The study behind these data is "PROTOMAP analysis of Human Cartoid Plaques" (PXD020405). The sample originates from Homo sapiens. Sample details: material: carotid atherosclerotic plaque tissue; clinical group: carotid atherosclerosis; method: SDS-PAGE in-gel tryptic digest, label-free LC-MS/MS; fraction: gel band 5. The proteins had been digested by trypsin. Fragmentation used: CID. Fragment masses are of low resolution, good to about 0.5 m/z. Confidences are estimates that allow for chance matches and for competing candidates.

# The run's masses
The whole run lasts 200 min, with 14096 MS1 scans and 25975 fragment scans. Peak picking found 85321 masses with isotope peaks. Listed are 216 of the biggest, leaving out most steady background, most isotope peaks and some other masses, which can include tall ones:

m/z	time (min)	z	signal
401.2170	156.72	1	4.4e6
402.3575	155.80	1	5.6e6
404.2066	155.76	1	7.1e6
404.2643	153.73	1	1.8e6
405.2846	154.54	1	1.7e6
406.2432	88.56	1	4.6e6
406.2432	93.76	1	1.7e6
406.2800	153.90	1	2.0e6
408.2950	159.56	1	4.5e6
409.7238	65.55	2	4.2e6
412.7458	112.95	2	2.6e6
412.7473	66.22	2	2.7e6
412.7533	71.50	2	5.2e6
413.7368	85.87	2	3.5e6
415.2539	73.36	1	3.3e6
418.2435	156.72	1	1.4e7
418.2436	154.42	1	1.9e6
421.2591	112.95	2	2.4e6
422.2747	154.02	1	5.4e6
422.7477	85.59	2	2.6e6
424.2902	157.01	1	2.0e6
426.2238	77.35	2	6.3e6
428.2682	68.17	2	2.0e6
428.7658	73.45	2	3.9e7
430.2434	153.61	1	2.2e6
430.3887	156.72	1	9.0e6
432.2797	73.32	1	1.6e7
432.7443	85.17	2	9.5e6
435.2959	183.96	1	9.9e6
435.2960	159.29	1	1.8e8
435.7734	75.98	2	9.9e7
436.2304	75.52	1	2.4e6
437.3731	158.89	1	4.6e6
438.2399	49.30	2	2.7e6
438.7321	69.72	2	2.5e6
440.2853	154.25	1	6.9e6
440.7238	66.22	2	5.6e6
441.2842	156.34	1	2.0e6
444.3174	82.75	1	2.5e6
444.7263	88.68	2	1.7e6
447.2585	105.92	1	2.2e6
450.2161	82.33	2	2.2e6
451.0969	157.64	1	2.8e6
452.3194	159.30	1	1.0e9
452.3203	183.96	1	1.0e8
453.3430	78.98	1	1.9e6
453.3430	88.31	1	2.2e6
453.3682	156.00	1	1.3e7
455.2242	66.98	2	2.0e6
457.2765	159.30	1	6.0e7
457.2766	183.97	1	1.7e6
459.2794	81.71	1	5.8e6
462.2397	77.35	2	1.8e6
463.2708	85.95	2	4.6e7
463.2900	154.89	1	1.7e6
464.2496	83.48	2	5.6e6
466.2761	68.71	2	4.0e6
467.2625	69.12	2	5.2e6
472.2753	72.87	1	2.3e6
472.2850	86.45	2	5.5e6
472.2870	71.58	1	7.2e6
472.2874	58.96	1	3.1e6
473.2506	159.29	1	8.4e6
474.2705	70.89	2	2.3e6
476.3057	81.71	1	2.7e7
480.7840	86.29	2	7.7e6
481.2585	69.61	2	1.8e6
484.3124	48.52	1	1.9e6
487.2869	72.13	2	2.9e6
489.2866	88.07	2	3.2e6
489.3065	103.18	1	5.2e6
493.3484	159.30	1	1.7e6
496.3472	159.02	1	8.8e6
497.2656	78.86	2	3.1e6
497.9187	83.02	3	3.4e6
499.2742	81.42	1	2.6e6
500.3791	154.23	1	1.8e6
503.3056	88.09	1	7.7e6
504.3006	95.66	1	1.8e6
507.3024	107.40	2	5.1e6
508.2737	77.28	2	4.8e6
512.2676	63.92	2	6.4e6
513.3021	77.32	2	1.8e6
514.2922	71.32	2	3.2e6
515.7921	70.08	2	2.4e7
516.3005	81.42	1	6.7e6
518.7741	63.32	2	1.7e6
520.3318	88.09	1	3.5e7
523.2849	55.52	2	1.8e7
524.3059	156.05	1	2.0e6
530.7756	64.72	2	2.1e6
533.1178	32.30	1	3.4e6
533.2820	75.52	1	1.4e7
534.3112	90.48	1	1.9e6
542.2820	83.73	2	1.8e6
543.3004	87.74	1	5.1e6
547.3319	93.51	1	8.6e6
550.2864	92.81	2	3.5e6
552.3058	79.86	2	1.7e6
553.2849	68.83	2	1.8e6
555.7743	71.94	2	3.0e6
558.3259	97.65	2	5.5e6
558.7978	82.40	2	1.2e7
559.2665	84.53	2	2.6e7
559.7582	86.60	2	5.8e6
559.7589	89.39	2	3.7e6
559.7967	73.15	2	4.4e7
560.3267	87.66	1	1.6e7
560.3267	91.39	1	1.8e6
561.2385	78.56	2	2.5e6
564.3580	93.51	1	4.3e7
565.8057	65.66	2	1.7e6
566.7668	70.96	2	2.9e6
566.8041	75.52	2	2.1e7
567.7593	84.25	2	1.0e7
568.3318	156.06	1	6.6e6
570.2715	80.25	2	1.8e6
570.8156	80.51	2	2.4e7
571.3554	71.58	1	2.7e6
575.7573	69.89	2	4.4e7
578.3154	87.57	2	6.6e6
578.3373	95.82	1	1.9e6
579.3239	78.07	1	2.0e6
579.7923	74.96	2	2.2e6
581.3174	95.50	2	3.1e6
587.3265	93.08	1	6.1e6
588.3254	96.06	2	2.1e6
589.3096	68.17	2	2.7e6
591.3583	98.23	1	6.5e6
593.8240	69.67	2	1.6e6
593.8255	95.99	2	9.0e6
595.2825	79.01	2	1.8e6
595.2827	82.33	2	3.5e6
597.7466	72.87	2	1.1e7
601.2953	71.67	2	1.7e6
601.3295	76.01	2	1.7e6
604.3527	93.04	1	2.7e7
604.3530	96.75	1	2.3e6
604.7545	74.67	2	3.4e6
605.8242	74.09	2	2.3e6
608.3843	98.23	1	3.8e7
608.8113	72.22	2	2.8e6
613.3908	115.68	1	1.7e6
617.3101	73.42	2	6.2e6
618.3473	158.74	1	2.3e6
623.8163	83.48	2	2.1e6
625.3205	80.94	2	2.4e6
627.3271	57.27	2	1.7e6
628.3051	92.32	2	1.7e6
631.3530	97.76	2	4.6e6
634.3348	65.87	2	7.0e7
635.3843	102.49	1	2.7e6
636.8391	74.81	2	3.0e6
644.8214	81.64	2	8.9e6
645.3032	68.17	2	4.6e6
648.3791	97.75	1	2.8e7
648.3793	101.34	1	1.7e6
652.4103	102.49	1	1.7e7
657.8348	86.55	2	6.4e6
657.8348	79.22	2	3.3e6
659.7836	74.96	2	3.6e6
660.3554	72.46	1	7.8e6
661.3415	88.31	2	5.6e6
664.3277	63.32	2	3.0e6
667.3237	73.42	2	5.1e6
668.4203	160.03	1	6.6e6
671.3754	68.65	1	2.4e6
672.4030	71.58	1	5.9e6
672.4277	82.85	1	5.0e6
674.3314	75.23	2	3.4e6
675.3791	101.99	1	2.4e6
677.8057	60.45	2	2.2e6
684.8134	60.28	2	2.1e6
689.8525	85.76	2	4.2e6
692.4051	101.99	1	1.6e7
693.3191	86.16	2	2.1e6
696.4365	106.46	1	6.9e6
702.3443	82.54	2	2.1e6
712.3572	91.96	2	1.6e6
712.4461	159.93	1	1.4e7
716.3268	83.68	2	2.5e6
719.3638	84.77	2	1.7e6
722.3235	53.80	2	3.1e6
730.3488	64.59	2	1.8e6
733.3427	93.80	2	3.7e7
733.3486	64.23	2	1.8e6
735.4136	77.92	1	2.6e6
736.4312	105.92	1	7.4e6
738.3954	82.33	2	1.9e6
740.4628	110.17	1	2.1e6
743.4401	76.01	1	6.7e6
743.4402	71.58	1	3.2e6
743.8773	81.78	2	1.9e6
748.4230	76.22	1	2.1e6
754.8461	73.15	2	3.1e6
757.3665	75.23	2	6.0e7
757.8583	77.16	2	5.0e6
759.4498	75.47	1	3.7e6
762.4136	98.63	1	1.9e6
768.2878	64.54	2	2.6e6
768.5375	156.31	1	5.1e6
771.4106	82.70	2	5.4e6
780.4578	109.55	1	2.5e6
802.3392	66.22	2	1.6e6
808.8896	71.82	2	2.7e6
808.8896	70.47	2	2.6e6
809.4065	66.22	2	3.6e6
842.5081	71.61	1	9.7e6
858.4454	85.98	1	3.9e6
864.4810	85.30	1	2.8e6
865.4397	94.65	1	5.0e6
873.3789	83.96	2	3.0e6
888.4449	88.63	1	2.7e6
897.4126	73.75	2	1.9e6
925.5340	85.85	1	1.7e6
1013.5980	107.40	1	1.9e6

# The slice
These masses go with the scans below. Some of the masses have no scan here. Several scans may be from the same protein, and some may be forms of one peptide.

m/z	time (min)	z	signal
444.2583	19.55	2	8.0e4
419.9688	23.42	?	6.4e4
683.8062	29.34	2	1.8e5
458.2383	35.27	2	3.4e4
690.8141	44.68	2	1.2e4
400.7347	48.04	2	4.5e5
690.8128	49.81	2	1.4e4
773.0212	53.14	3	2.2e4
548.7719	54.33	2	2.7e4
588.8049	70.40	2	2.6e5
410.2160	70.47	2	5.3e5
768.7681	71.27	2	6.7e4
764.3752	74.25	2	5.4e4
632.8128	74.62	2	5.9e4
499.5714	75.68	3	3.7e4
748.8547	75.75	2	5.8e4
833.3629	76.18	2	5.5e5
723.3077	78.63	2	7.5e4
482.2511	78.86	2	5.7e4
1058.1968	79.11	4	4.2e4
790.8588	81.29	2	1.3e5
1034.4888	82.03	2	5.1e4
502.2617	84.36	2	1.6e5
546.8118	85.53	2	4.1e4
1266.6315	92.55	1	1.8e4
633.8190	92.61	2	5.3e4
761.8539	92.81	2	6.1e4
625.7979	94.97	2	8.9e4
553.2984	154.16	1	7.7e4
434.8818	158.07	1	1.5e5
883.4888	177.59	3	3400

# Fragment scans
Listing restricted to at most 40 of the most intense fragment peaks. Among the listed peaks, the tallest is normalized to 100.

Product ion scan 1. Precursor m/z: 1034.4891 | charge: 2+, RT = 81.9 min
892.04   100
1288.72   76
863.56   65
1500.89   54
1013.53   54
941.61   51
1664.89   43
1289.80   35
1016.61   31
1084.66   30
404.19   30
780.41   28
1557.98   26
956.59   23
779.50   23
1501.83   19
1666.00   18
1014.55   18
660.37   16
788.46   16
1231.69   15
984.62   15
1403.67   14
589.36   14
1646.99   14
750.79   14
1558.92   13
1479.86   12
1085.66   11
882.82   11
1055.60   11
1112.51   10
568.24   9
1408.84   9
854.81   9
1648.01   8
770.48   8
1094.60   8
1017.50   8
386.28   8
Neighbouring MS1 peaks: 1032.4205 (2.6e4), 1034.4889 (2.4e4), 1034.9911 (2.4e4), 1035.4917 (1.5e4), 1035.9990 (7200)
Peaks accounted for: no ion series assigned
Proposed peptide: none found

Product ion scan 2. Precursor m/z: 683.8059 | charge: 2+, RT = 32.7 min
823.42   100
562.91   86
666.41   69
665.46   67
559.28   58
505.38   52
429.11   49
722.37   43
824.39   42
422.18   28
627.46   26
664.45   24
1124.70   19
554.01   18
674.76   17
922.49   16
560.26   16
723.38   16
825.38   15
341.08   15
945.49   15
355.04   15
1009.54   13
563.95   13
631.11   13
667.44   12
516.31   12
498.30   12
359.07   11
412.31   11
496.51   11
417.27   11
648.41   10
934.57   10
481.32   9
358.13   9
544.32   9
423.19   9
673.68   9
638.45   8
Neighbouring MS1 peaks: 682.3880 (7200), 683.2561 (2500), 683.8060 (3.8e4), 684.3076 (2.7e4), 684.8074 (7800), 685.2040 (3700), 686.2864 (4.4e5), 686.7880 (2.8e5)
Peaks accounted for: 422.18 = y_3 +C[Carbamidomethyl]SR, 559.28 = y_4 +H, 722.37 = y_5 +Y, 823.42 = y_6 +T, 412.31 = y_6²⁺, 922.49 = y_7 +V, 1009.54 = y_8 +S, 505.38 = y_8²⁺, 562.91 = y_9²⁺ +D, 358.13 = b_3 +LED, 544.32 = b_5 +SV, 945.49 = b_8 +TYH, 417.27 = a_4, 516.31 = a_5, 627.46 = y_10²⁺ or b_6-H2O, 674.76 = p-H2O²⁺, 423.19 = y_3 M+1, 560.26 = y_4 M+1, 723.38 = y_5 M+1, 824.39 = y_6 M+1
Proposed peptide: LEDSVTYHC[Carbamidomethyl]SR
Posterior probability: 0.99
Could also be: none in contention
Protein: Complement factor B (CFB, P00751)

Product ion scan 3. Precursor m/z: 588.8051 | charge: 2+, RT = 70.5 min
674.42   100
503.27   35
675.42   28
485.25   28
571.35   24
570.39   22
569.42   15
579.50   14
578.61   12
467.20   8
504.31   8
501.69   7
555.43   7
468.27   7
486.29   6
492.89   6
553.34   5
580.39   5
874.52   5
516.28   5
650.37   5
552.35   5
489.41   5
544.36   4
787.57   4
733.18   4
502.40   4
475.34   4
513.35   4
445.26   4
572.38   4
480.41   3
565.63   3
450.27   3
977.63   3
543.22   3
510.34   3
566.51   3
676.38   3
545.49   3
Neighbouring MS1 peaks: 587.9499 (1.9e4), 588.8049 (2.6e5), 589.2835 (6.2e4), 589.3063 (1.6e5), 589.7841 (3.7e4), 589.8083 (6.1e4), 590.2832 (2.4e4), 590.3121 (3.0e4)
Peaks accounted for: 674.42 = y_5, 467.20 = y_7²⁺ +QM, 503.27 = b_5, 485.25 = b_5-H2O, 579.50 = p-H2O²⁺, 504.31 = b_5 M+1, 675.42 = y_5 M+1
Proposed peptide: ATAQMEEKLR
Posterior probability: 0.99
Could also be: none in contention
Protein: Microtubule-associated serine/threonine-protein kinase 1 (MAST1, Q9Y2H9)

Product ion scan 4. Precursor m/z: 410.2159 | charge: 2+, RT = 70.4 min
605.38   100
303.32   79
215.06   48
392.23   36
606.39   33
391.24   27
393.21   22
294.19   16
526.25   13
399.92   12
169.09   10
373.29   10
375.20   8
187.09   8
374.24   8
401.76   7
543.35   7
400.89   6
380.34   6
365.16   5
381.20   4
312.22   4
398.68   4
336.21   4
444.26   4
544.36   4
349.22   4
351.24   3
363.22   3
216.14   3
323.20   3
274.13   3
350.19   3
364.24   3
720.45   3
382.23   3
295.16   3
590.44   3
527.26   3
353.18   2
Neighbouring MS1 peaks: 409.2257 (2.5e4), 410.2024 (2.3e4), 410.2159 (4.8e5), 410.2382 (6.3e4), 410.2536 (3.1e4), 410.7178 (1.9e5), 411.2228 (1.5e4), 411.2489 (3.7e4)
Peaks accounted for: 303.32 = y_3 +GAR, 375.20 = b_3 +M[Oxidation]AR
Proposed peptide: M[Oxidation]ARAAGAR
Posterior probability: 0.99
Could also be: none in contention
Protein: Divergent protein kinase domain 1C (DIPK1C, Q0P6D2)

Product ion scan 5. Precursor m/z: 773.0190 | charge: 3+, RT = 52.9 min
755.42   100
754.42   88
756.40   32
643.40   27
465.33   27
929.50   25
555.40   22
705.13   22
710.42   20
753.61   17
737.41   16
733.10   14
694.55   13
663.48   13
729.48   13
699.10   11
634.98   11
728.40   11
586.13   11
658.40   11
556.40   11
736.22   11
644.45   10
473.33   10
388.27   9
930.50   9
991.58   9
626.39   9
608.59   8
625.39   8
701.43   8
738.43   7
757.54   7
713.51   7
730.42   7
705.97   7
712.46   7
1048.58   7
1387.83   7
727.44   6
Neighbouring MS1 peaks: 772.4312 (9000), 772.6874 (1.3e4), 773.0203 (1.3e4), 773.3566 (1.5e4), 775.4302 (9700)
Peaks accounted for: no ion series assigned
Proposed peptide: no reliable match

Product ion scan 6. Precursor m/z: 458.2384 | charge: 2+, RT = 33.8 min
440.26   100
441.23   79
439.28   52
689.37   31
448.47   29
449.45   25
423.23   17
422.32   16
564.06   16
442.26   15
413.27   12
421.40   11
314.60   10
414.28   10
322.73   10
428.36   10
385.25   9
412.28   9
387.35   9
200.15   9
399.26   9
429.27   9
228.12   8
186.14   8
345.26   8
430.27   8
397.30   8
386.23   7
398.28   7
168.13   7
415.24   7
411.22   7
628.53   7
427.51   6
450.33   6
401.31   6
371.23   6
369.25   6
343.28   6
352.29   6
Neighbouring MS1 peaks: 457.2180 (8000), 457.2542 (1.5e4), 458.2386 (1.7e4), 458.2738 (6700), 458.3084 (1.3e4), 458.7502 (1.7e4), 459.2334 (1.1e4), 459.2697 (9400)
Peaks accounted for: 399.26 = y_6²⁺, 343.28 = b_3 +DVK, 423.23 = y_3-H2O
Proposed peptide: DVKEM[Oxidation]FK selected as M+3
Posterior probability: 0.35
Could also be: GDVDVSVPK [0.15]; other [0.50]
Protein: Disabled homolog 2 (DAB2, P98082), if the peptide is right

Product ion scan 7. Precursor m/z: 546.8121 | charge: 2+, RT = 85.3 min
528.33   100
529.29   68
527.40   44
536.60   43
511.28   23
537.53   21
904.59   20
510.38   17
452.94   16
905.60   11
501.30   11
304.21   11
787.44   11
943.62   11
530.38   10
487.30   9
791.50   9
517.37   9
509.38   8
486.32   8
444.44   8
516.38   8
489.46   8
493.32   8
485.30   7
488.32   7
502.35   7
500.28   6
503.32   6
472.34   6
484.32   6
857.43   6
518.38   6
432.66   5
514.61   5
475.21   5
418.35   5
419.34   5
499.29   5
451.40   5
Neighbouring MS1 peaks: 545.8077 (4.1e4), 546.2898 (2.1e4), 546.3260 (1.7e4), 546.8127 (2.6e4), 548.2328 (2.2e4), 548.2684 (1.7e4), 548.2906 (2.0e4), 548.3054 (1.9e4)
Peaks accounted for: 418.35 = y_3 +DRK, 791.50 = y_6 +FLL, 787.44 = b_7, 943.62 = b_8 +R, 444.44 = y_7-H2O²⁺, 536.60 = p-H2O²⁺
Proposed peptide: PSNFLLDRK selected as M+3
Posterior probability: 0.25
Could also be: other [0.75]

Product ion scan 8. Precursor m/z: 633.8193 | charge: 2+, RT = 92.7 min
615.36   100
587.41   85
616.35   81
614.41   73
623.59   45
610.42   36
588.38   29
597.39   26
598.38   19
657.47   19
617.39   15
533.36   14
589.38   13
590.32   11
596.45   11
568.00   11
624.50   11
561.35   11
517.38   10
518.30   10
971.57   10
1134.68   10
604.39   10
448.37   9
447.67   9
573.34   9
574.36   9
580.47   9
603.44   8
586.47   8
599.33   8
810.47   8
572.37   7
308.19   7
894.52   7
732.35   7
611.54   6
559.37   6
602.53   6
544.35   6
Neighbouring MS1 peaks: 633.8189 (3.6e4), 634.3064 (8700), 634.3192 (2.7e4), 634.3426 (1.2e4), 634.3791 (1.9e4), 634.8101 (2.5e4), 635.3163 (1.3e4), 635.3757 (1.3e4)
Peaks accounted for: 610.42 = y_5, 810.47 = y_7 +TV, 657.47 = b_6, 971.57 = b_9 +SNI, 1134.68 = b_10 +Y, 611.54 = y_5 M+1
Proposed peptide: QSQITVSNIYN
Posterior probability: 0.90
Could also be: none in contention
Protein: Isoform 2 of Filamin A-interacting protein 1-like (FILIP1L, Q4L180-2) (or a close relative)

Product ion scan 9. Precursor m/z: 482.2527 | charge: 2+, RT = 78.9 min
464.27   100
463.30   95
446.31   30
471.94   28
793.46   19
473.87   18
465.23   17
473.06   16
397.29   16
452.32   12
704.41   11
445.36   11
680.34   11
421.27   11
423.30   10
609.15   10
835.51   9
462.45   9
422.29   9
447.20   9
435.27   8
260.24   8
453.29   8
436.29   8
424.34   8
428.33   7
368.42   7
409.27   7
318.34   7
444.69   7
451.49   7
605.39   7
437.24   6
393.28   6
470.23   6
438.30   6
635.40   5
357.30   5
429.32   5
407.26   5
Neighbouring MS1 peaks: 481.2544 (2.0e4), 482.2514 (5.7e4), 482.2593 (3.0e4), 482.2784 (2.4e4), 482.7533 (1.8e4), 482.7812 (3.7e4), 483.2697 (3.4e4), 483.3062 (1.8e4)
Peaks accounted for: 423.30 = y_3 +M[Oxidation]EK, 609.15 = y_4 +W, 680.34 = y_5 +A, 793.46 = y_6 +I, 397.29 = y_6²⁺
Proposed peptide: AVIAWM[Oxidation]EK
Posterior probability: 0.95
Could also be: none in contention
Protein: Inactive carboxypeptidase-like protein X2 (CPXM2, Q8N436)

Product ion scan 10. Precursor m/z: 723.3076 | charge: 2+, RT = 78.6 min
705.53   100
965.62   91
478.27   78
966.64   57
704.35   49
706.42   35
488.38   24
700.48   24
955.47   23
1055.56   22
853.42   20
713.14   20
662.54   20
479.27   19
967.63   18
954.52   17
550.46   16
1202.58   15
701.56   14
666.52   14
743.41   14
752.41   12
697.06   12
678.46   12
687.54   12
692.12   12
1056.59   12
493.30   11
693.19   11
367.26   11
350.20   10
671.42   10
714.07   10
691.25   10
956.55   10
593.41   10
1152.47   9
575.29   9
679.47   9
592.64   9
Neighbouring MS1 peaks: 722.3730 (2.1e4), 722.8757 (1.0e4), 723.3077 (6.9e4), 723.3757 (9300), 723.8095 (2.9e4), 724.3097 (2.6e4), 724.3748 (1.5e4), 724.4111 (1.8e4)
Peaks accounted for: 752.41 = y_6, 853.42 = y_7 +T, 954.52 = y_8 +T, 1055.56 = y_9 +T, 1202.58 = y_10 +M[Oxidation], 666.52 = y_11²⁺ +E, 593.41 = b_5, 1152.47 = b_10, 575.29 = b_5-H2O, 1056.59 = y_9 M+1
Proposed peptide: NEM[Oxidation]TTTDDLDFK
Posterior probability: 0.90
Could also be: none in contention
Protein: Inactive carboxypeptidase-like protein X2 (CPXM2, Q8N436)

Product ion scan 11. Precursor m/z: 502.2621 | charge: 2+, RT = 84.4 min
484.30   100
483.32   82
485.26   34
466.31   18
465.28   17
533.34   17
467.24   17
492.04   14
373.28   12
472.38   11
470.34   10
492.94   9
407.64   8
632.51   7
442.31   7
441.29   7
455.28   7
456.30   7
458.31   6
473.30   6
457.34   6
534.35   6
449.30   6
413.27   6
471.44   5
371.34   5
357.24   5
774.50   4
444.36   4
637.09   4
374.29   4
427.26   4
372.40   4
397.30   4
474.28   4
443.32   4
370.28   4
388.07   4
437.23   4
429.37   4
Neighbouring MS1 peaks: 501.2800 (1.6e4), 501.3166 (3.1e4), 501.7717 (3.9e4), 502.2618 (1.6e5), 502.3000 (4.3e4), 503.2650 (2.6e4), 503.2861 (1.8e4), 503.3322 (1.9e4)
Peaks accounted for: no ion series assigned
Proposed peptide: no confident match

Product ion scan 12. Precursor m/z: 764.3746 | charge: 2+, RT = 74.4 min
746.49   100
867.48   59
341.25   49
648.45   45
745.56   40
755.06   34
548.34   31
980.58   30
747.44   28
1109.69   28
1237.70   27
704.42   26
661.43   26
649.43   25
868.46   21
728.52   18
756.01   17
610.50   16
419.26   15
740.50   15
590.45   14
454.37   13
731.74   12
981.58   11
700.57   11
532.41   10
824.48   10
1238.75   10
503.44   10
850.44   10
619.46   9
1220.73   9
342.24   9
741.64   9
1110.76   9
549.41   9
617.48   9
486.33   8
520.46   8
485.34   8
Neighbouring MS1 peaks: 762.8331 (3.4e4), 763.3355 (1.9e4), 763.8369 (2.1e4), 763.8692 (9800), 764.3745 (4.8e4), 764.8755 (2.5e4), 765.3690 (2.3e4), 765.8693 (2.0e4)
Peaks accounted for: no ion series assigned
Proposed peptide: none found

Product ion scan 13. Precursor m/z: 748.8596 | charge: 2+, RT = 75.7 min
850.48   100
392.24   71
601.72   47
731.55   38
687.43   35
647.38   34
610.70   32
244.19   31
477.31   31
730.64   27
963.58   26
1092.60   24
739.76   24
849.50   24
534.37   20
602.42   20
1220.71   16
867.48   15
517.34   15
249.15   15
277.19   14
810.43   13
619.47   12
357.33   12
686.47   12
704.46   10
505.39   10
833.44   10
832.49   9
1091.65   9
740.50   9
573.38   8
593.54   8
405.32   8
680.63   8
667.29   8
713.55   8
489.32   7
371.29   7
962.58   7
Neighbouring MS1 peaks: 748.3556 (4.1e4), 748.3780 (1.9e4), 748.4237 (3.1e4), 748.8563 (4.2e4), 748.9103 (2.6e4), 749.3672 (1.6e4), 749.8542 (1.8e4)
Peaks accounted for: 850.48 = y_7, 963.58 = y_8 +L, 1092.60 = y_9 +E, 405.32 = b_3 +QEM[Oxidation], 534.37 = b_4 +E, 647.38 = b_5 +L, 849.50 = b_7 +AM, 489.32 = b_8²⁺ +K, 371.29 = y_3-H2O, 832.49 = y_7-H2O, 833.44 = y_7-NH3, 517.34 = b_4-NH3, 739.76 = p-H2O²⁺
Proposed peptide: QEM[Oxidation]ELAMKMLEK
Posterior probability: 0.90
Could also be: none in contention
Protein: Protein RUFY3 (RUFY3, Q7L099)

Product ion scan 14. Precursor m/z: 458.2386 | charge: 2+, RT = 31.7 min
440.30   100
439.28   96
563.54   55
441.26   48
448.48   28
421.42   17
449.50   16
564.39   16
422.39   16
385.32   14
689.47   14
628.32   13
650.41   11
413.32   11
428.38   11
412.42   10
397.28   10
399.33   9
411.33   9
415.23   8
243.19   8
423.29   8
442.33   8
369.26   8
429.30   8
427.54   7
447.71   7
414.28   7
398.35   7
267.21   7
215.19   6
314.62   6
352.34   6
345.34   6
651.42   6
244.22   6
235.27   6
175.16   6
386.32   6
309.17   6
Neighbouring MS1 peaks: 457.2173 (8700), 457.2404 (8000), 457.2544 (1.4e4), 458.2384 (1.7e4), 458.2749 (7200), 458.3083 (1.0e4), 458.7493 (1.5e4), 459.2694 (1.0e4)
Peaks accounted for: no ion series assigned
Proposed peptide: no confident match

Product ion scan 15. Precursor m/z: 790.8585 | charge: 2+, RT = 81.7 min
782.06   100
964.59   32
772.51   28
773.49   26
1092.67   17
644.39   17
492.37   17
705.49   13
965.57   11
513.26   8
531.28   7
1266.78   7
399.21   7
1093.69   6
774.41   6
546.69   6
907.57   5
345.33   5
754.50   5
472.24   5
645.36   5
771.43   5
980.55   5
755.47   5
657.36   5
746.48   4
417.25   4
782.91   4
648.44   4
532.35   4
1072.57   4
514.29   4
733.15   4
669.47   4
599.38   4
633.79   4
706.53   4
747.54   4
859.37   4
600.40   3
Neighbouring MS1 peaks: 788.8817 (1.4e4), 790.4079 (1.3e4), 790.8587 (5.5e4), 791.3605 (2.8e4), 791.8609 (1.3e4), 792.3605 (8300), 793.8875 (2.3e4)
Peaks accounted for: 345.33 = y_3 +AVR, 492.37 = y_4 +F, 648.44 = y_6 +GV, 705.49 = y_7 +G, 907.57 = y_9 +DS, 964.59 = y_10 +G, 1092.67 = y_11 +Q, 1266.78 = y_12 +C[Propionamide], 669.47 = y_13²⁺ +A, 472.24 = b_4-NH3, 599.38 = b_5-H2O, 657.36 = b_6-NH3, 771.43 = b_7-H2O, 859.37 = b_8-NH3, 1072.57 = b_11-NH3, 782.06 = p-H2O²⁺, 706.53 = y_7 M+1, 965.57 = y_10 M+1, 1093.69 = y_11 M+1
Proposed peptide: QDAC[Propionamide]QGDSGGVFAVR
Posterior probability: 0.90
Could also be: none in contention
Protein: Complement C1r subcomponent (C1R, P00736)

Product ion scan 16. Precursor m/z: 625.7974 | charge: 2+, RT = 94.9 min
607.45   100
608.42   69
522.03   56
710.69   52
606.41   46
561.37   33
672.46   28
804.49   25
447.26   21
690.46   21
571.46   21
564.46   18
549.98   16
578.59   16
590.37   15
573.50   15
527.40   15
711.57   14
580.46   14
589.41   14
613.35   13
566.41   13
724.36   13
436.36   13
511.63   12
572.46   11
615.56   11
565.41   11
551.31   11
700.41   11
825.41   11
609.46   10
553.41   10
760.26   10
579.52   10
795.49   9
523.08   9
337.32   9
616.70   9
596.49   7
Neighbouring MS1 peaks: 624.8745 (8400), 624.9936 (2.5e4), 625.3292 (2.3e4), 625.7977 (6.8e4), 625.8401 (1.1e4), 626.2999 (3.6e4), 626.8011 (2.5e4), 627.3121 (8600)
Peaks accounted for: 447.26 = y_4, 561.37 = y_5 +N, 724.36 = y_6 +Y, 825.41 = y_7 +T, 527.40 = b_5, 690.46 = b_6 +Y, 804.49 = b_7 +N, 672.46 = b_6-H2O
Proposed peptide: AIQLTYNPDES
Posterior probability: 0.80
Could also be: other [0.20]
Protein: Fibrinogen gamma chain (FGG, P02679), if the peptide is right

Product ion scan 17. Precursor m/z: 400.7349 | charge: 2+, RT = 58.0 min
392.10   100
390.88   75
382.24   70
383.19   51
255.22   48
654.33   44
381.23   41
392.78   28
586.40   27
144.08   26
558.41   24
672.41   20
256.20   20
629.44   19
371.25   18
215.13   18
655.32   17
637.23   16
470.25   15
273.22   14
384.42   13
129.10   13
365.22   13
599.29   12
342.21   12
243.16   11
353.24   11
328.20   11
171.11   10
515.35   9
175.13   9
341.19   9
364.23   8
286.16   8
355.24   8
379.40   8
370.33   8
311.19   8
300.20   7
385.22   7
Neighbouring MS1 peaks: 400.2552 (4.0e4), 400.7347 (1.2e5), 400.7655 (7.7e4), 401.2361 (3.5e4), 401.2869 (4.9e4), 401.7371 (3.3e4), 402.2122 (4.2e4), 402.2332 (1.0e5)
Peaks accounted for: 558.41 = y_5, 672.41 = y_6 +N, 243.16 = b_2 +KN, 371.25 = b_3 +K, 654.33 = b_6 +DAP, 129.10 = y_1-H2O, 353.24 = b_3-H2O, 215.13 = a_2, 392.10 = p-H2O²⁺, 655.32 = b_6 M+1
Proposed peptide: KNKDAPK
Posterior probability: 0.65
Could also be: other [0.35]
Protein: RUN and FYVE domain-containing protein 4 (RUFY4, Q6ZNE9), if the peptide is right

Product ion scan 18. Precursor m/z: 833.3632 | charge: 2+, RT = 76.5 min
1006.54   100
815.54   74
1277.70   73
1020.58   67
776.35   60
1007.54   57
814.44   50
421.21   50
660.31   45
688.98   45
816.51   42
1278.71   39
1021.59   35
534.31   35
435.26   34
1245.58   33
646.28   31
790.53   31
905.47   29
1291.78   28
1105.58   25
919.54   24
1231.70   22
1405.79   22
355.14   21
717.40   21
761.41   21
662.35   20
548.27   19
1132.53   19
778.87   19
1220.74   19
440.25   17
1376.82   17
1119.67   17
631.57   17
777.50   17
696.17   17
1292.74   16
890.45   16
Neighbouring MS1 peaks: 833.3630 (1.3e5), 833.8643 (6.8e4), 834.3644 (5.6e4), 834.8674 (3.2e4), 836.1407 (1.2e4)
Peaks accounted for: no ion series assigned
Proposed peptide: no reliable match

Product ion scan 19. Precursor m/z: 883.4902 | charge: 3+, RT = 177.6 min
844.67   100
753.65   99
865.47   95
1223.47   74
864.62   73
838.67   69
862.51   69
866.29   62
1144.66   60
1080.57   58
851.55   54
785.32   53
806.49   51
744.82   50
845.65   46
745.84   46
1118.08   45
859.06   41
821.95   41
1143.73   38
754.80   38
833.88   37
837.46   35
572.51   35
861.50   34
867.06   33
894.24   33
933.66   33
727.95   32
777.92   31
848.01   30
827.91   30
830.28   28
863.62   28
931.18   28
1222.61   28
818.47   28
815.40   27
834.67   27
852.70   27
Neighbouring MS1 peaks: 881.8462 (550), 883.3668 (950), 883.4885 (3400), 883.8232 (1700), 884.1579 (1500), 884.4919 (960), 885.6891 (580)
Peaks accounted for: 1118.08 = b_22²⁺, 1222.61 = b_24²⁺ +HA, 815.40 = b_24³⁺
Proposed peptide: QKAGVQVWLGANGKVAVIVSNDHAGK selected as M+2
Posterior probability: 0.35
Could also be: other [0.65]
Protein: IgGFc-binding protein (FCGBP, Q9Y6R7), if the peptide is right

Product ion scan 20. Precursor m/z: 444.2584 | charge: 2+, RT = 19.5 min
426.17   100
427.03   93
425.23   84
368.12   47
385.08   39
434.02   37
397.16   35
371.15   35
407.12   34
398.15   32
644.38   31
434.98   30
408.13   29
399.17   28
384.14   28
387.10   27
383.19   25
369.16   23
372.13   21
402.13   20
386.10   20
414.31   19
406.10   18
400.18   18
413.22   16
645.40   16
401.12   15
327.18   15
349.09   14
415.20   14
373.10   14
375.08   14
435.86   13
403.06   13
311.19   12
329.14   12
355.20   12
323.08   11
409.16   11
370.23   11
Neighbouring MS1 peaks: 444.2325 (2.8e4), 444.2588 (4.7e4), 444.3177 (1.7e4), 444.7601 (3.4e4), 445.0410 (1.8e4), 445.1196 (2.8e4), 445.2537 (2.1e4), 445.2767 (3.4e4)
Peaks accounted for: 407.12 = y_3 +YPK, 327.18 = b_3 +AVR, 644.38 = b_6 +PGY, 645.40 = b_6 M+1
Proposed peptide: AVRPGYPK
Posterior probability: 0.25
Could also be: RSSFFIK selected as M+3 [0.05]; other [0.70]
Protein: Vitronectin (VTN, P04004), if the peptide is right

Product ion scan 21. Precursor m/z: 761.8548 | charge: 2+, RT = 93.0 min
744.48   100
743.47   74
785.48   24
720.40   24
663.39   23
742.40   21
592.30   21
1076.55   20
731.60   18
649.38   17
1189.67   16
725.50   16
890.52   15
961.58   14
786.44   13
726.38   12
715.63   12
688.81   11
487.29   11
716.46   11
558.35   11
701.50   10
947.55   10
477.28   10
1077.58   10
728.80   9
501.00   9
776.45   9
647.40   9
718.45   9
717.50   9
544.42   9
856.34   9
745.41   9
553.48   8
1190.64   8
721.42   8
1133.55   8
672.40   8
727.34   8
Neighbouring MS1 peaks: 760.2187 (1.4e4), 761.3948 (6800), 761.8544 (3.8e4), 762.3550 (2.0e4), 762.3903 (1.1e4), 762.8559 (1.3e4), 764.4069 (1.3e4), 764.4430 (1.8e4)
Peaks accounted for: 592.30 = y_5, 649.38 = y_6 +G, 1133.55 = b_10, 487.29 = y_4-H2O, 856.34 = b_7-H2O, 688.81 = b_12²⁺ or y_12²⁺
Proposed peptide: M[Oxidation]LKLN[Deamidated]QEGSDNEK
Posterior probability: 0.35
Could also be: M[Oxidation]LKLNQ[Deamidated]EGSDNEK [0.20]; other [0.45]
Protein: Protein Hook homolog 3 (HOOK3, Q86VS8), if the peptide is right

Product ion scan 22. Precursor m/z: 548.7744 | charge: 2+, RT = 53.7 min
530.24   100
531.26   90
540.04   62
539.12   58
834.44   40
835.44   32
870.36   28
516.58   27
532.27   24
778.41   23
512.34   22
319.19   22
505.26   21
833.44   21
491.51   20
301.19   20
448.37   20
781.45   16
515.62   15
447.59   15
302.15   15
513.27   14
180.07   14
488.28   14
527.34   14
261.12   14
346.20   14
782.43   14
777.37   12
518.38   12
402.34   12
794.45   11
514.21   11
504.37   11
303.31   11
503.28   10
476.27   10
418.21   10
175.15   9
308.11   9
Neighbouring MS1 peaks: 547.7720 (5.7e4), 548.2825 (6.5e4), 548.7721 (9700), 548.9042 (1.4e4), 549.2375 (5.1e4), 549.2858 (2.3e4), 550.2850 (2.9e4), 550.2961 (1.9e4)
Peaks accounted for: 175.15 = y_1 or b_2, 418.21 = b_4 or y_3, 488.28 = y_4-NH3 or b_5-NH3, 505.26 = y_4 or b_5, 540.04 = p-H2O²⁺
Proposed peptide: SSSRSSSRSR
Posterior probability: 0.65
Could also be: other [0.35]
Protein: CLK4-associating serine/arginine rich protein (CLASRP, Q8N2M8), if the peptide is right

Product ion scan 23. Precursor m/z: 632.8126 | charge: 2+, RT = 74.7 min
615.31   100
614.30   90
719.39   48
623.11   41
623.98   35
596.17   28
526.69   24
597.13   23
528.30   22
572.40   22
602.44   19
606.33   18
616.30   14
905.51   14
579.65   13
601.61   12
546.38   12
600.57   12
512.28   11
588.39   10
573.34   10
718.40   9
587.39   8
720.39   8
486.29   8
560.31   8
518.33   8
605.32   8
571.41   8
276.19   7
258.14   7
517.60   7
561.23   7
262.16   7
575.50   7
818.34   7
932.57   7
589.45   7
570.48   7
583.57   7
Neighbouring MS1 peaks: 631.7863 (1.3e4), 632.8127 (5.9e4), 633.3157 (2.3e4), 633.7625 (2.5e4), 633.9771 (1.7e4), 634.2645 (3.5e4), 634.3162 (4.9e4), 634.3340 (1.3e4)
Peaks accounted for: 262.16 = y_2 +SR, 606.33 = y_5 +NDN[Deamidated], 719.39 = y_6 +L, 818.34 = y_7 +V, 905.51 = y_8 +S, 526.69 = y_9²⁺ +M[Oxidation], 583.57 = y_10²⁺ +L, 546.38 = b_5, 588.39 = y_5-H2O, 528.30 = b_5-H2O, 720.39 = y_6 M+1
Proposed peptide: VLM[Oxidation]SVLNDN[Deamidated]SR
Posterior probability: 0.55
Could also be: VLM[Oxidation]SVLN[Deamidated]DNSR [0.45]
Protein: Complement C2 (C2, P06681)

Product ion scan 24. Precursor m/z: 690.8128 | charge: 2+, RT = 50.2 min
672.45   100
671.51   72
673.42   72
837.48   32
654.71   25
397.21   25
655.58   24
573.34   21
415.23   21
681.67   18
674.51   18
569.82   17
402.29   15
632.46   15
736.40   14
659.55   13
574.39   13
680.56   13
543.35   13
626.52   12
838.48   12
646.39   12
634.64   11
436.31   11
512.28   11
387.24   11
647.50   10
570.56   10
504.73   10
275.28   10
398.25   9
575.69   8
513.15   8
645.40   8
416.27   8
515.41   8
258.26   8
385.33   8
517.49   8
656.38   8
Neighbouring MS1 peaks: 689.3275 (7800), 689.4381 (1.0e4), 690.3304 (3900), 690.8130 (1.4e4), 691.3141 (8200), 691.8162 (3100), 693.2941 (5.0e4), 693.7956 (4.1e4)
Compared with scan 2, this peptide measures about 14.01 Da heavier. Shifted by that mass, divided by the ion's charge: scan 2's y_3 to 436.31, y_4 to 573.34, y_5 to 736.40, y_6 to 837.48, y_8²⁺ to 512.28.
Peaks accounted for: 436.31 = y_3 +C[Carbamidomethyl]SR[Methyl], 573.34 = y_4 +H, 736.40 = y_5 +Y, 837.48 = y_6 +T, 512.28 = y_8²⁺ +SV, 569.82 = y_9²⁺ +D, 634.64 = y_10²⁺ +E, 645.40 = b_6, 258.26 = y_2-H2O, 838.48 = y_6 M+1
Proposed peptide: LEDSVTYHC[Carbamidomethyl]SR[Methyl]
Posterior probability: 0.85
Could also be: other [0.15]
Protein: Complement factor B (CFB, P00751)

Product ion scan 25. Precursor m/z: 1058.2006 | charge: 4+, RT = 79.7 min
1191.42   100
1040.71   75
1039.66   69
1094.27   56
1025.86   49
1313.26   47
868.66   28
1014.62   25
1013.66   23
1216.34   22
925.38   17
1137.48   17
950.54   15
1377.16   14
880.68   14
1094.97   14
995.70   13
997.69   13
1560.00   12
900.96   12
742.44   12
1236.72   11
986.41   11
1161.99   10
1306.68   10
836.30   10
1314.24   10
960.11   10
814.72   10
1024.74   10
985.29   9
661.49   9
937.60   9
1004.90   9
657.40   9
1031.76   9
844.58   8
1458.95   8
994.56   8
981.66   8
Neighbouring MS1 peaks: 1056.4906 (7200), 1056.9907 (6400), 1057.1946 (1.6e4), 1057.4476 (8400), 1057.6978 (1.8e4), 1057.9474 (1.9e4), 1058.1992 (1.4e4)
Peaks accounted for: 950.54 = y_9, 1039.66 = y_19²⁺, 1560.00 = b_28²⁺
Proposed peptide: GWSGDGRVC[Carbamidomethyl]VAIDEC[Carbamidomethyl]ELDMRGGC[Carbamidomethyl]HTDALC[Carbamidomethyl]SYVGPGQSR selected as M+2
Posterior probability: 0.35
Could also be: GWSGDGRVC[Carbamidomethyl]VAIDEC[Carbamidomethyl]ELDMRGGC[Carbamidomethyl]HTDALC[Carbamidomethyl]SYVGPGQ[Deamidated]SR selected as M+1 [0.10]; other [0.55]
Protein: Stabilin-1 (STAB1, Q9NY15), if the peptide is right

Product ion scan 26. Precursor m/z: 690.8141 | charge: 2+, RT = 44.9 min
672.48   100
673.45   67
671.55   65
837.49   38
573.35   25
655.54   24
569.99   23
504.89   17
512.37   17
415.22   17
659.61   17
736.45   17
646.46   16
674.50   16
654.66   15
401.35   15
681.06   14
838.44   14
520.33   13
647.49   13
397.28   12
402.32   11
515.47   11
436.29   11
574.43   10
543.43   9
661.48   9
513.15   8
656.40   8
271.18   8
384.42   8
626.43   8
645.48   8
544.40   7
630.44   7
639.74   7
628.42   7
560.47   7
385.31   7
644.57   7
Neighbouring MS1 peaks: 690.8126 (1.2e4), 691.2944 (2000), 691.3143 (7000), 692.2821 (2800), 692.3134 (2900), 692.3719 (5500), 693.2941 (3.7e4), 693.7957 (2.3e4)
Same precursor as scan 24, but 5 min earlier. Recurring here: that scan's b_6, y_3, y_4, y_5, y_6, y_8²⁺ and y_9²⁺.
Peaks accounted for: 436.29 = y_3 +C[Carbamidomethyl]SR[Methyl], 573.35 = y_4 +H, 736.45 = y_5 +Y, 837.49 = y_6 +T, 512.37 = y_8²⁺ +SV, 569.99 = y_9²⁺ +D, 645.48 = b_6, 574.43 = y_4 M+1, 838.44 = y_6 M+1
Proposed peptide: LEDSVTYHC[Carbamidomethyl]SR[Methyl]
Posterior probability: 0.85
Could also be: other [0.15]
Protein: Complement factor B (CFB, P00751)

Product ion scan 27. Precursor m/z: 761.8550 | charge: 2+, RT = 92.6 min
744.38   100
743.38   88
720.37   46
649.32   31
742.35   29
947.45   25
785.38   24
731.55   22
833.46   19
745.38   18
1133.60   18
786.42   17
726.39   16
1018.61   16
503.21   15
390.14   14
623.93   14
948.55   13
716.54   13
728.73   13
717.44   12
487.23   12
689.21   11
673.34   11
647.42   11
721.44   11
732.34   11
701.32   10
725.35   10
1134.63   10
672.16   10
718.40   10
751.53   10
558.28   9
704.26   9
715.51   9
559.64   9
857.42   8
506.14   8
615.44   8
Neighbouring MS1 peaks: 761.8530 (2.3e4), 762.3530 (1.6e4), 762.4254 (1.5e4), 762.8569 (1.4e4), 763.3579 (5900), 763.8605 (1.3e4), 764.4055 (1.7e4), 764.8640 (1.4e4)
Peaks accounted for: 390.14 = y_3 +NEK, 649.32 = y_6 +GSD, 1018.61 = b_9, 1133.60 = b_10 +D, 487.23 = y_4-H2O, 857.42 = b_7-NH3, 615.44 = b_11-H2O²⁺
Proposed peptide: M[Oxidation]LKLN[Deamidated]QEGSDNEK
Posterior probability: 0.50
Could also be: M[Oxidation]LKLNQ[Deamidated]EGSDNEK [0.25]; other [0.25]
Protein: Protein Hook homolog 3 (HOOK3, Q86VS8), if the peptide is right

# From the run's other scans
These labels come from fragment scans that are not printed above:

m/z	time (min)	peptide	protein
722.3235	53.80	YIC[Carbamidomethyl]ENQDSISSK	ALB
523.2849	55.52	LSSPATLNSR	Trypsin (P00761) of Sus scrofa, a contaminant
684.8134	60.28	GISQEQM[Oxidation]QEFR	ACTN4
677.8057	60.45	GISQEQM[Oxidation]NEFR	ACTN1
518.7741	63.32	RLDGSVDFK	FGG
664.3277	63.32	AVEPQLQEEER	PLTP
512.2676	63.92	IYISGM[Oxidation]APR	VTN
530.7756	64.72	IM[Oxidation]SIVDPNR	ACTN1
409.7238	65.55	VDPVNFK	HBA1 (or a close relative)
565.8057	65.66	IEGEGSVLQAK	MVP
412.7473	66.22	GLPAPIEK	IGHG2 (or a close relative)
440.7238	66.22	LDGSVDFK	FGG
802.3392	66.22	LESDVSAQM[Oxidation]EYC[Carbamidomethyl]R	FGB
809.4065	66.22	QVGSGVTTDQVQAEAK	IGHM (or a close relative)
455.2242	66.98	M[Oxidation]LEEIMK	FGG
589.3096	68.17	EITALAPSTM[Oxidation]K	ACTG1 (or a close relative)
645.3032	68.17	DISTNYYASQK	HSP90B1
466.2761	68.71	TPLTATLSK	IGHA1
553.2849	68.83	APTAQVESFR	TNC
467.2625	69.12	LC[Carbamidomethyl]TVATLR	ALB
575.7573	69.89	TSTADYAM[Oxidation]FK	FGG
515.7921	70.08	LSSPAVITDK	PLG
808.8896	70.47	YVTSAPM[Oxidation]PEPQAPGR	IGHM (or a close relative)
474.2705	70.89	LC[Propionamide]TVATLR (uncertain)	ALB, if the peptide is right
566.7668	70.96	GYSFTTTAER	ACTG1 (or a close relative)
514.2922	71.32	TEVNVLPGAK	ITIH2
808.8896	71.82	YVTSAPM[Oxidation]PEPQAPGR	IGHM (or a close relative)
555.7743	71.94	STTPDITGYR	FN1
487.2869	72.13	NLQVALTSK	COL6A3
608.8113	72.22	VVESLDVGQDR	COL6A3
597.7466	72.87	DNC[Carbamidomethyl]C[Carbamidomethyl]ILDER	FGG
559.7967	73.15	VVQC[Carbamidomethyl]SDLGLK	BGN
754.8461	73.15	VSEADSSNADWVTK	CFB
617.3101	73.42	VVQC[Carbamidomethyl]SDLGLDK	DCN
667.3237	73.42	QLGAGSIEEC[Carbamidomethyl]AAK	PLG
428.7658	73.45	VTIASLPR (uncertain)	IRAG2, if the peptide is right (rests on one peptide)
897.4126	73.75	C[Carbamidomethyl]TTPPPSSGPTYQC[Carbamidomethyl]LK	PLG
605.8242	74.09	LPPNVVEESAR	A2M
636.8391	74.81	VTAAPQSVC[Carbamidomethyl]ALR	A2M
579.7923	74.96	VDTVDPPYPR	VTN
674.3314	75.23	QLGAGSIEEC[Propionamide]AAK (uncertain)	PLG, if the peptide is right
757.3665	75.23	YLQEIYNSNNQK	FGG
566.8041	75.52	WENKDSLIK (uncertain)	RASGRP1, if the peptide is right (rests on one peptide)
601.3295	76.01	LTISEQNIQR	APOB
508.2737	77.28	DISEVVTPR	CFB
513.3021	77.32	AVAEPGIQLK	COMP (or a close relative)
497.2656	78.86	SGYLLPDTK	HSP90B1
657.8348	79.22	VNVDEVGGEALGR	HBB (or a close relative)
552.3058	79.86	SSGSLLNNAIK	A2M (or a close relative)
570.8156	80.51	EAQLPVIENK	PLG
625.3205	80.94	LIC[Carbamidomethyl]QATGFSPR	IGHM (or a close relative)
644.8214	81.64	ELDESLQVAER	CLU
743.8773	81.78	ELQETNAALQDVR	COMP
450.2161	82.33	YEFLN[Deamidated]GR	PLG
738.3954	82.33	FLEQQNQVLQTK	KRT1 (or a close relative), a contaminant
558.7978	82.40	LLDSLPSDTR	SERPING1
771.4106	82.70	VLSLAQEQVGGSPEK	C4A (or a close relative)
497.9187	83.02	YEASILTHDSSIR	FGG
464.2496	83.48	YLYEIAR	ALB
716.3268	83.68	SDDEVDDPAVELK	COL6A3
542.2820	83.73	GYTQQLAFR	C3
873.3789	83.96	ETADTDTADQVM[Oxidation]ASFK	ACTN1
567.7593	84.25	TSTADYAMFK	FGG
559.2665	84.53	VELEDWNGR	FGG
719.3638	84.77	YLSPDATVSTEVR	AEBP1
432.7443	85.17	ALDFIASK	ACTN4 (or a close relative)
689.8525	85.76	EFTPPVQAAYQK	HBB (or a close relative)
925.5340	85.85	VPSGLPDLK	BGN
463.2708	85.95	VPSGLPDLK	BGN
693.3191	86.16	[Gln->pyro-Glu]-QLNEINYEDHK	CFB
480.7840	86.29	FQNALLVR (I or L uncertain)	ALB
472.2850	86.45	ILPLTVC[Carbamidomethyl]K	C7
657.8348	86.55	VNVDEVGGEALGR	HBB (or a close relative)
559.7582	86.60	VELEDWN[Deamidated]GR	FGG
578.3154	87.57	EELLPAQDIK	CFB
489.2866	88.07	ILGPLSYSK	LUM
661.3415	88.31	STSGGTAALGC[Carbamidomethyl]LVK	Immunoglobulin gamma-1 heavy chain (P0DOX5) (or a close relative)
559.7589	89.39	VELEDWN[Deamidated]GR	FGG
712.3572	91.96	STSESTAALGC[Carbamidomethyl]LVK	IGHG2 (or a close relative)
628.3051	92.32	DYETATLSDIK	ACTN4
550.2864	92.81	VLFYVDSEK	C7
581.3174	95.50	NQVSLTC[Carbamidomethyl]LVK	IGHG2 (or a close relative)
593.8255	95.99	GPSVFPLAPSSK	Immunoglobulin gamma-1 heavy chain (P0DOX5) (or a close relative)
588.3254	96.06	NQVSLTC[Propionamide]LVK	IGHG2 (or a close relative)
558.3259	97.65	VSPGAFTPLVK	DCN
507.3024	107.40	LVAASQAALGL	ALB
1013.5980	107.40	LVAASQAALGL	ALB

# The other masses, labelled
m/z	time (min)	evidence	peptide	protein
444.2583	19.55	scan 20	AVRPGYPK (only a guess)	VTN, if the peptide is right
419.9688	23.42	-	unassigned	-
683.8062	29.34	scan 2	LEDSVTYHC[Carbamidomethyl]SR	CFB
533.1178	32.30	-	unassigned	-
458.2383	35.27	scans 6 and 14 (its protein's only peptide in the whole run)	DVKEM[Oxidation]FK selected as M+3 (only a guess)	DAB2, if the peptide is right (rests on one peptide)
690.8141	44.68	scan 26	LEDSVTYHC[Carbamidomethyl]SR[Methyl]	CFB
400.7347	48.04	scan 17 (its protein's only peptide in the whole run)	KNKDAPK (uncertain)	RUFY4, if the peptide is right (rests on one peptide)
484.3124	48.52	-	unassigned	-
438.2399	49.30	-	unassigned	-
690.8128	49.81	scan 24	LEDSVTYHC[Carbamidomethyl]SR[Methyl]	CFB
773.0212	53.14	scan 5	unassigned	-
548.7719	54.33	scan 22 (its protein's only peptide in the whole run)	SSSRSSSRSR (uncertain)	CLASRP, if the peptide is right (rests on one peptide)
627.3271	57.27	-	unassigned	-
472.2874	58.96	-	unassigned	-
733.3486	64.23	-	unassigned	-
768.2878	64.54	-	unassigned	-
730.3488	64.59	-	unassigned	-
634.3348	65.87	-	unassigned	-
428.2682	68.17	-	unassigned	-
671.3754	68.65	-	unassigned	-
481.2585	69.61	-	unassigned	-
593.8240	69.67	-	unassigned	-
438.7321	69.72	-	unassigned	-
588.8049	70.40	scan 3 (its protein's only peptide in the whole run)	ATAQMEEKLR	MAST1 (rests on one peptide)
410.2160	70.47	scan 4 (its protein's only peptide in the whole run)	M[Oxidation]ARAAGAR	DIPK1C (rests on one peptide)
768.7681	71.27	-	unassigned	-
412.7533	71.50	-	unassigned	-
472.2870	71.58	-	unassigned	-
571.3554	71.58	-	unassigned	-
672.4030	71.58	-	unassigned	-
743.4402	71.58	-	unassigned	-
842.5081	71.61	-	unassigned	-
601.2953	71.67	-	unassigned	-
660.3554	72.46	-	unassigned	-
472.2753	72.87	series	likely a PEG-type polymer or detergent, in a series 44.026 Da apart in neutral mass	-
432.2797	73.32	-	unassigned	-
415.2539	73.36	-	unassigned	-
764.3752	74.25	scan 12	unassigned	-
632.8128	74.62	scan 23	VLM[Oxidation]SVLNDN[Deamidated]SR (site uncertain)	C2
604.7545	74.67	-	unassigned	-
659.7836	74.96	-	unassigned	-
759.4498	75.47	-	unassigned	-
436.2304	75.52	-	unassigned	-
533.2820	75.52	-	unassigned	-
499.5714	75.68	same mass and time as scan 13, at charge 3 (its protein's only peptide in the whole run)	QEM[Oxidation]ELAMKMLEK	RUFY3 (rests on one peptide)
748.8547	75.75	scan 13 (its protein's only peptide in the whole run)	QEM[Oxidation]ELAMKMLEK	RUFY3 (rests on one peptide)
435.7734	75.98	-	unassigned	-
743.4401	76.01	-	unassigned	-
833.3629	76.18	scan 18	unassigned	-
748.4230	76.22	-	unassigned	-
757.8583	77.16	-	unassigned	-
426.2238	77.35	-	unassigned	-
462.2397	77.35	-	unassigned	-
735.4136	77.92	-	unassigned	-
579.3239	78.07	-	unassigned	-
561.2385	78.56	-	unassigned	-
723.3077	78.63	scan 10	NEM[Oxidation]TTTDDLDFK	CPXM2
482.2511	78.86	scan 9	AVIAWM[Oxidation]EK	CPXM2
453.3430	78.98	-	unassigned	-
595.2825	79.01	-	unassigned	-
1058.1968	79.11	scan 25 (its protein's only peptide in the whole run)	GWSGDGRVC[Carbamidomethyl]VAIDEC[Carbamidomethyl]ELDMRGGC[Carbamidomethyl]HTDALC[Carbamidomethyl]SYVGPGQSR selected as M+2 (only a guess)	STAB1, if the peptide is right (rests on one peptide)
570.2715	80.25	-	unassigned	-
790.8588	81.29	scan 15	QDAC[Propionamide]QGDSGGVFAVR	C1R
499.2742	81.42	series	likely a PEG-type polymer or detergent, in a series 44.026 Da apart in neutral mass	-
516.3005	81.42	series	likely a PEG-type polymer or detergent, in a series 44.026 Da apart in neutral mass	-
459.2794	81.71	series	likely a PEG-type polymer or detergent, in a series 44.026 Da apart in neutral mass	-
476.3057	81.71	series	likely a PEG-type polymer or detergent, in a series 44.026 Da apart in neutral mass	-
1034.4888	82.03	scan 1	unassigned	-
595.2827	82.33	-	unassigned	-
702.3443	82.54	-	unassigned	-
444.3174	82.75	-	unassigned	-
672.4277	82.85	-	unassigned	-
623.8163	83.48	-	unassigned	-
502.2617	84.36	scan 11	unassigned	-
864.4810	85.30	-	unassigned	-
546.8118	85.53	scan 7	PSNFLLDRK selected as M+3 (only a guess)	-
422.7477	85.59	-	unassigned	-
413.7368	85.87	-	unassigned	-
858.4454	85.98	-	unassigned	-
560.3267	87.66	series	likely a PEG-type polymer or detergent, in a series 44.026 Da apart in neutral mass	-
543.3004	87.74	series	likely a PEG-type polymer or detergent, in a series 44.026 Da apart in neutral mass	-
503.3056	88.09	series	likely a PEG-type polymer or detergent, in a series 44.026 Da apart in neutral mass	-
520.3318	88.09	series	likely a PEG-type polymer or detergent, in a series 44.026 Da apart in neutral mass	-
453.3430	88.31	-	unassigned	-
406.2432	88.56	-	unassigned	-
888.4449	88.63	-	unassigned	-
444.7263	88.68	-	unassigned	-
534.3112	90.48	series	likely a PEG-type polymer or detergent, in a series 44.026 Da apart in neutral mass	-
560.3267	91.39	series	likely a PEG-type polymer or detergent, in a series 44.026 Da apart in neutral mass	-
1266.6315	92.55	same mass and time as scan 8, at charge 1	QSQITVSNIYN	FILIP1L (or a close relative)
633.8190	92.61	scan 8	QSQITVSNIYN	FILIP1L (or a close relative)
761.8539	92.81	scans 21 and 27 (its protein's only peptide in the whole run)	M[Oxidation]LKLN[Deamidated]QEGSDNEK (uncertain)	HOOK3, if the peptide is right (rests on one peptide)
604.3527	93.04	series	likely a PEG-type polymer or detergent, in a series 44.026 Da apart in neutral mass	-
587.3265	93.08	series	likely a PEG-type polymer or detergent, in a series 44.026 Da apart in neutral mass	-
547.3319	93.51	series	likely a PEG-type polymer or detergent, in a series 44.026 Da apart in neutral mass	-
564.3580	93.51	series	likely a PEG-type polymer or detergent, in a series 44.026 Da apart in neutral mass	-
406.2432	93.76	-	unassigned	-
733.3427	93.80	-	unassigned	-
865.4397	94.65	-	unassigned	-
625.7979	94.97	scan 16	AIQLTYNPDES (uncertain)	FGG, if the peptide is right
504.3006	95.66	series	likely a PEG-type polymer or detergent, in a series 44.026 Da apart in neutral mass	-
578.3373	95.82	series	likely a PEG-type polymer or detergent, in a series 44.026 Da apart in neutral mass	-
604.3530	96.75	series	likely a PEG-type polymer or detergent, in a series 44.026 Da apart in neutral mass	-
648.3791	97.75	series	likely a PEG-type polymer or detergent, in a series 44.026 Da apart in neutral mass	-
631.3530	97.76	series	likely a PEG-type polymer or detergent, in a series 44.026 Da apart in neutral mass	-
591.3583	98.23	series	likely a PEG-type polymer or detergent, in a series 44.026 Da apart in neutral mass	-
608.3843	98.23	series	likely a PEG-type polymer or detergent, in a series 44.026 Da apart in neutral mass	-
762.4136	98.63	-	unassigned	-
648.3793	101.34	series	likely a PEG-type polymer or detergent, in a series 44.026 Da apart in neutral mass	-
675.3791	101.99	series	likely a PEG-type polymer or detergent, in a series 44.026 Da apart in neutral mass	-
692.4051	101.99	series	likely a PEG-type polymer or detergent, in a series 44.026 Da apart in neutral mass	-
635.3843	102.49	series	likely a PEG-type polymer or detergent, in a series 44.026 Da apart in neutral mass	-
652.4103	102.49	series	likely a PEG-type polymer or detergent, in a series 44.026 Da apart in neutral mass	-
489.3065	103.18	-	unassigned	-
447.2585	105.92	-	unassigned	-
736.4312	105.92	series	likely a PEG-type polymer or detergent, in a series 44.026 Da apart in neutral mass	-
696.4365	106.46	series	likely a PEG-type polymer or detergent, in a series 44.026 Da apart in neutral mass	-
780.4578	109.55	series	likely a PEG-type polymer or detergent, in a series 44.026 Da apart in neutral mass	-
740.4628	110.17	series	likely a PEG-type polymer or detergent, in a series 44.026 Da apart in neutral mass	-
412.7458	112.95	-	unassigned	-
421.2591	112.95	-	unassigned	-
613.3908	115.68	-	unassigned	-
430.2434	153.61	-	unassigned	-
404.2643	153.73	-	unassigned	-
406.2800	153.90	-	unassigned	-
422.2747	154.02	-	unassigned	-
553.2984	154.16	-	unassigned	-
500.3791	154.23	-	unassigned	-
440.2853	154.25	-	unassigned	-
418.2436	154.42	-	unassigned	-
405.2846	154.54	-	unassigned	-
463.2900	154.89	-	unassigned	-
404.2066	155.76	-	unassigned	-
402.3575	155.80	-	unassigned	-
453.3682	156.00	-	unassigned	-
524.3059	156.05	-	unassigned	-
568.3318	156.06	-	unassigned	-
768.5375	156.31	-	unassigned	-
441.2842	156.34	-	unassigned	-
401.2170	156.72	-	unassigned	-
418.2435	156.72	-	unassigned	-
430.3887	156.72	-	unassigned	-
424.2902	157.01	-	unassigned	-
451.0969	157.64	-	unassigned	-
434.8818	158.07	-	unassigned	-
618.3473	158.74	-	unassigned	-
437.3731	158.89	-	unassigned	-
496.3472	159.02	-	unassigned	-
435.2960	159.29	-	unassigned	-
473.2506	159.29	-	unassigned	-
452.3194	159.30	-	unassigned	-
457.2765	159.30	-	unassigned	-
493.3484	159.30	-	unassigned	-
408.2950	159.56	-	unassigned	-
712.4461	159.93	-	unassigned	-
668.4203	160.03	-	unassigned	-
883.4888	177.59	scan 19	QKAGVQVWLGANGKVAVIVSNDHAGK selected as M+2 (only a guess)	FCGBP, if the peptide is right
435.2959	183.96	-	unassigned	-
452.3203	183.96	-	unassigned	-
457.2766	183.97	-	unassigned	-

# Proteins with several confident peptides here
- Scans 9 and 10: 2 peptides of Inactive carboxypeptidase-like protein X2 (CPXM2, Q8N436). These scans cover residues 306-317 and 500-507 of its 756 residues.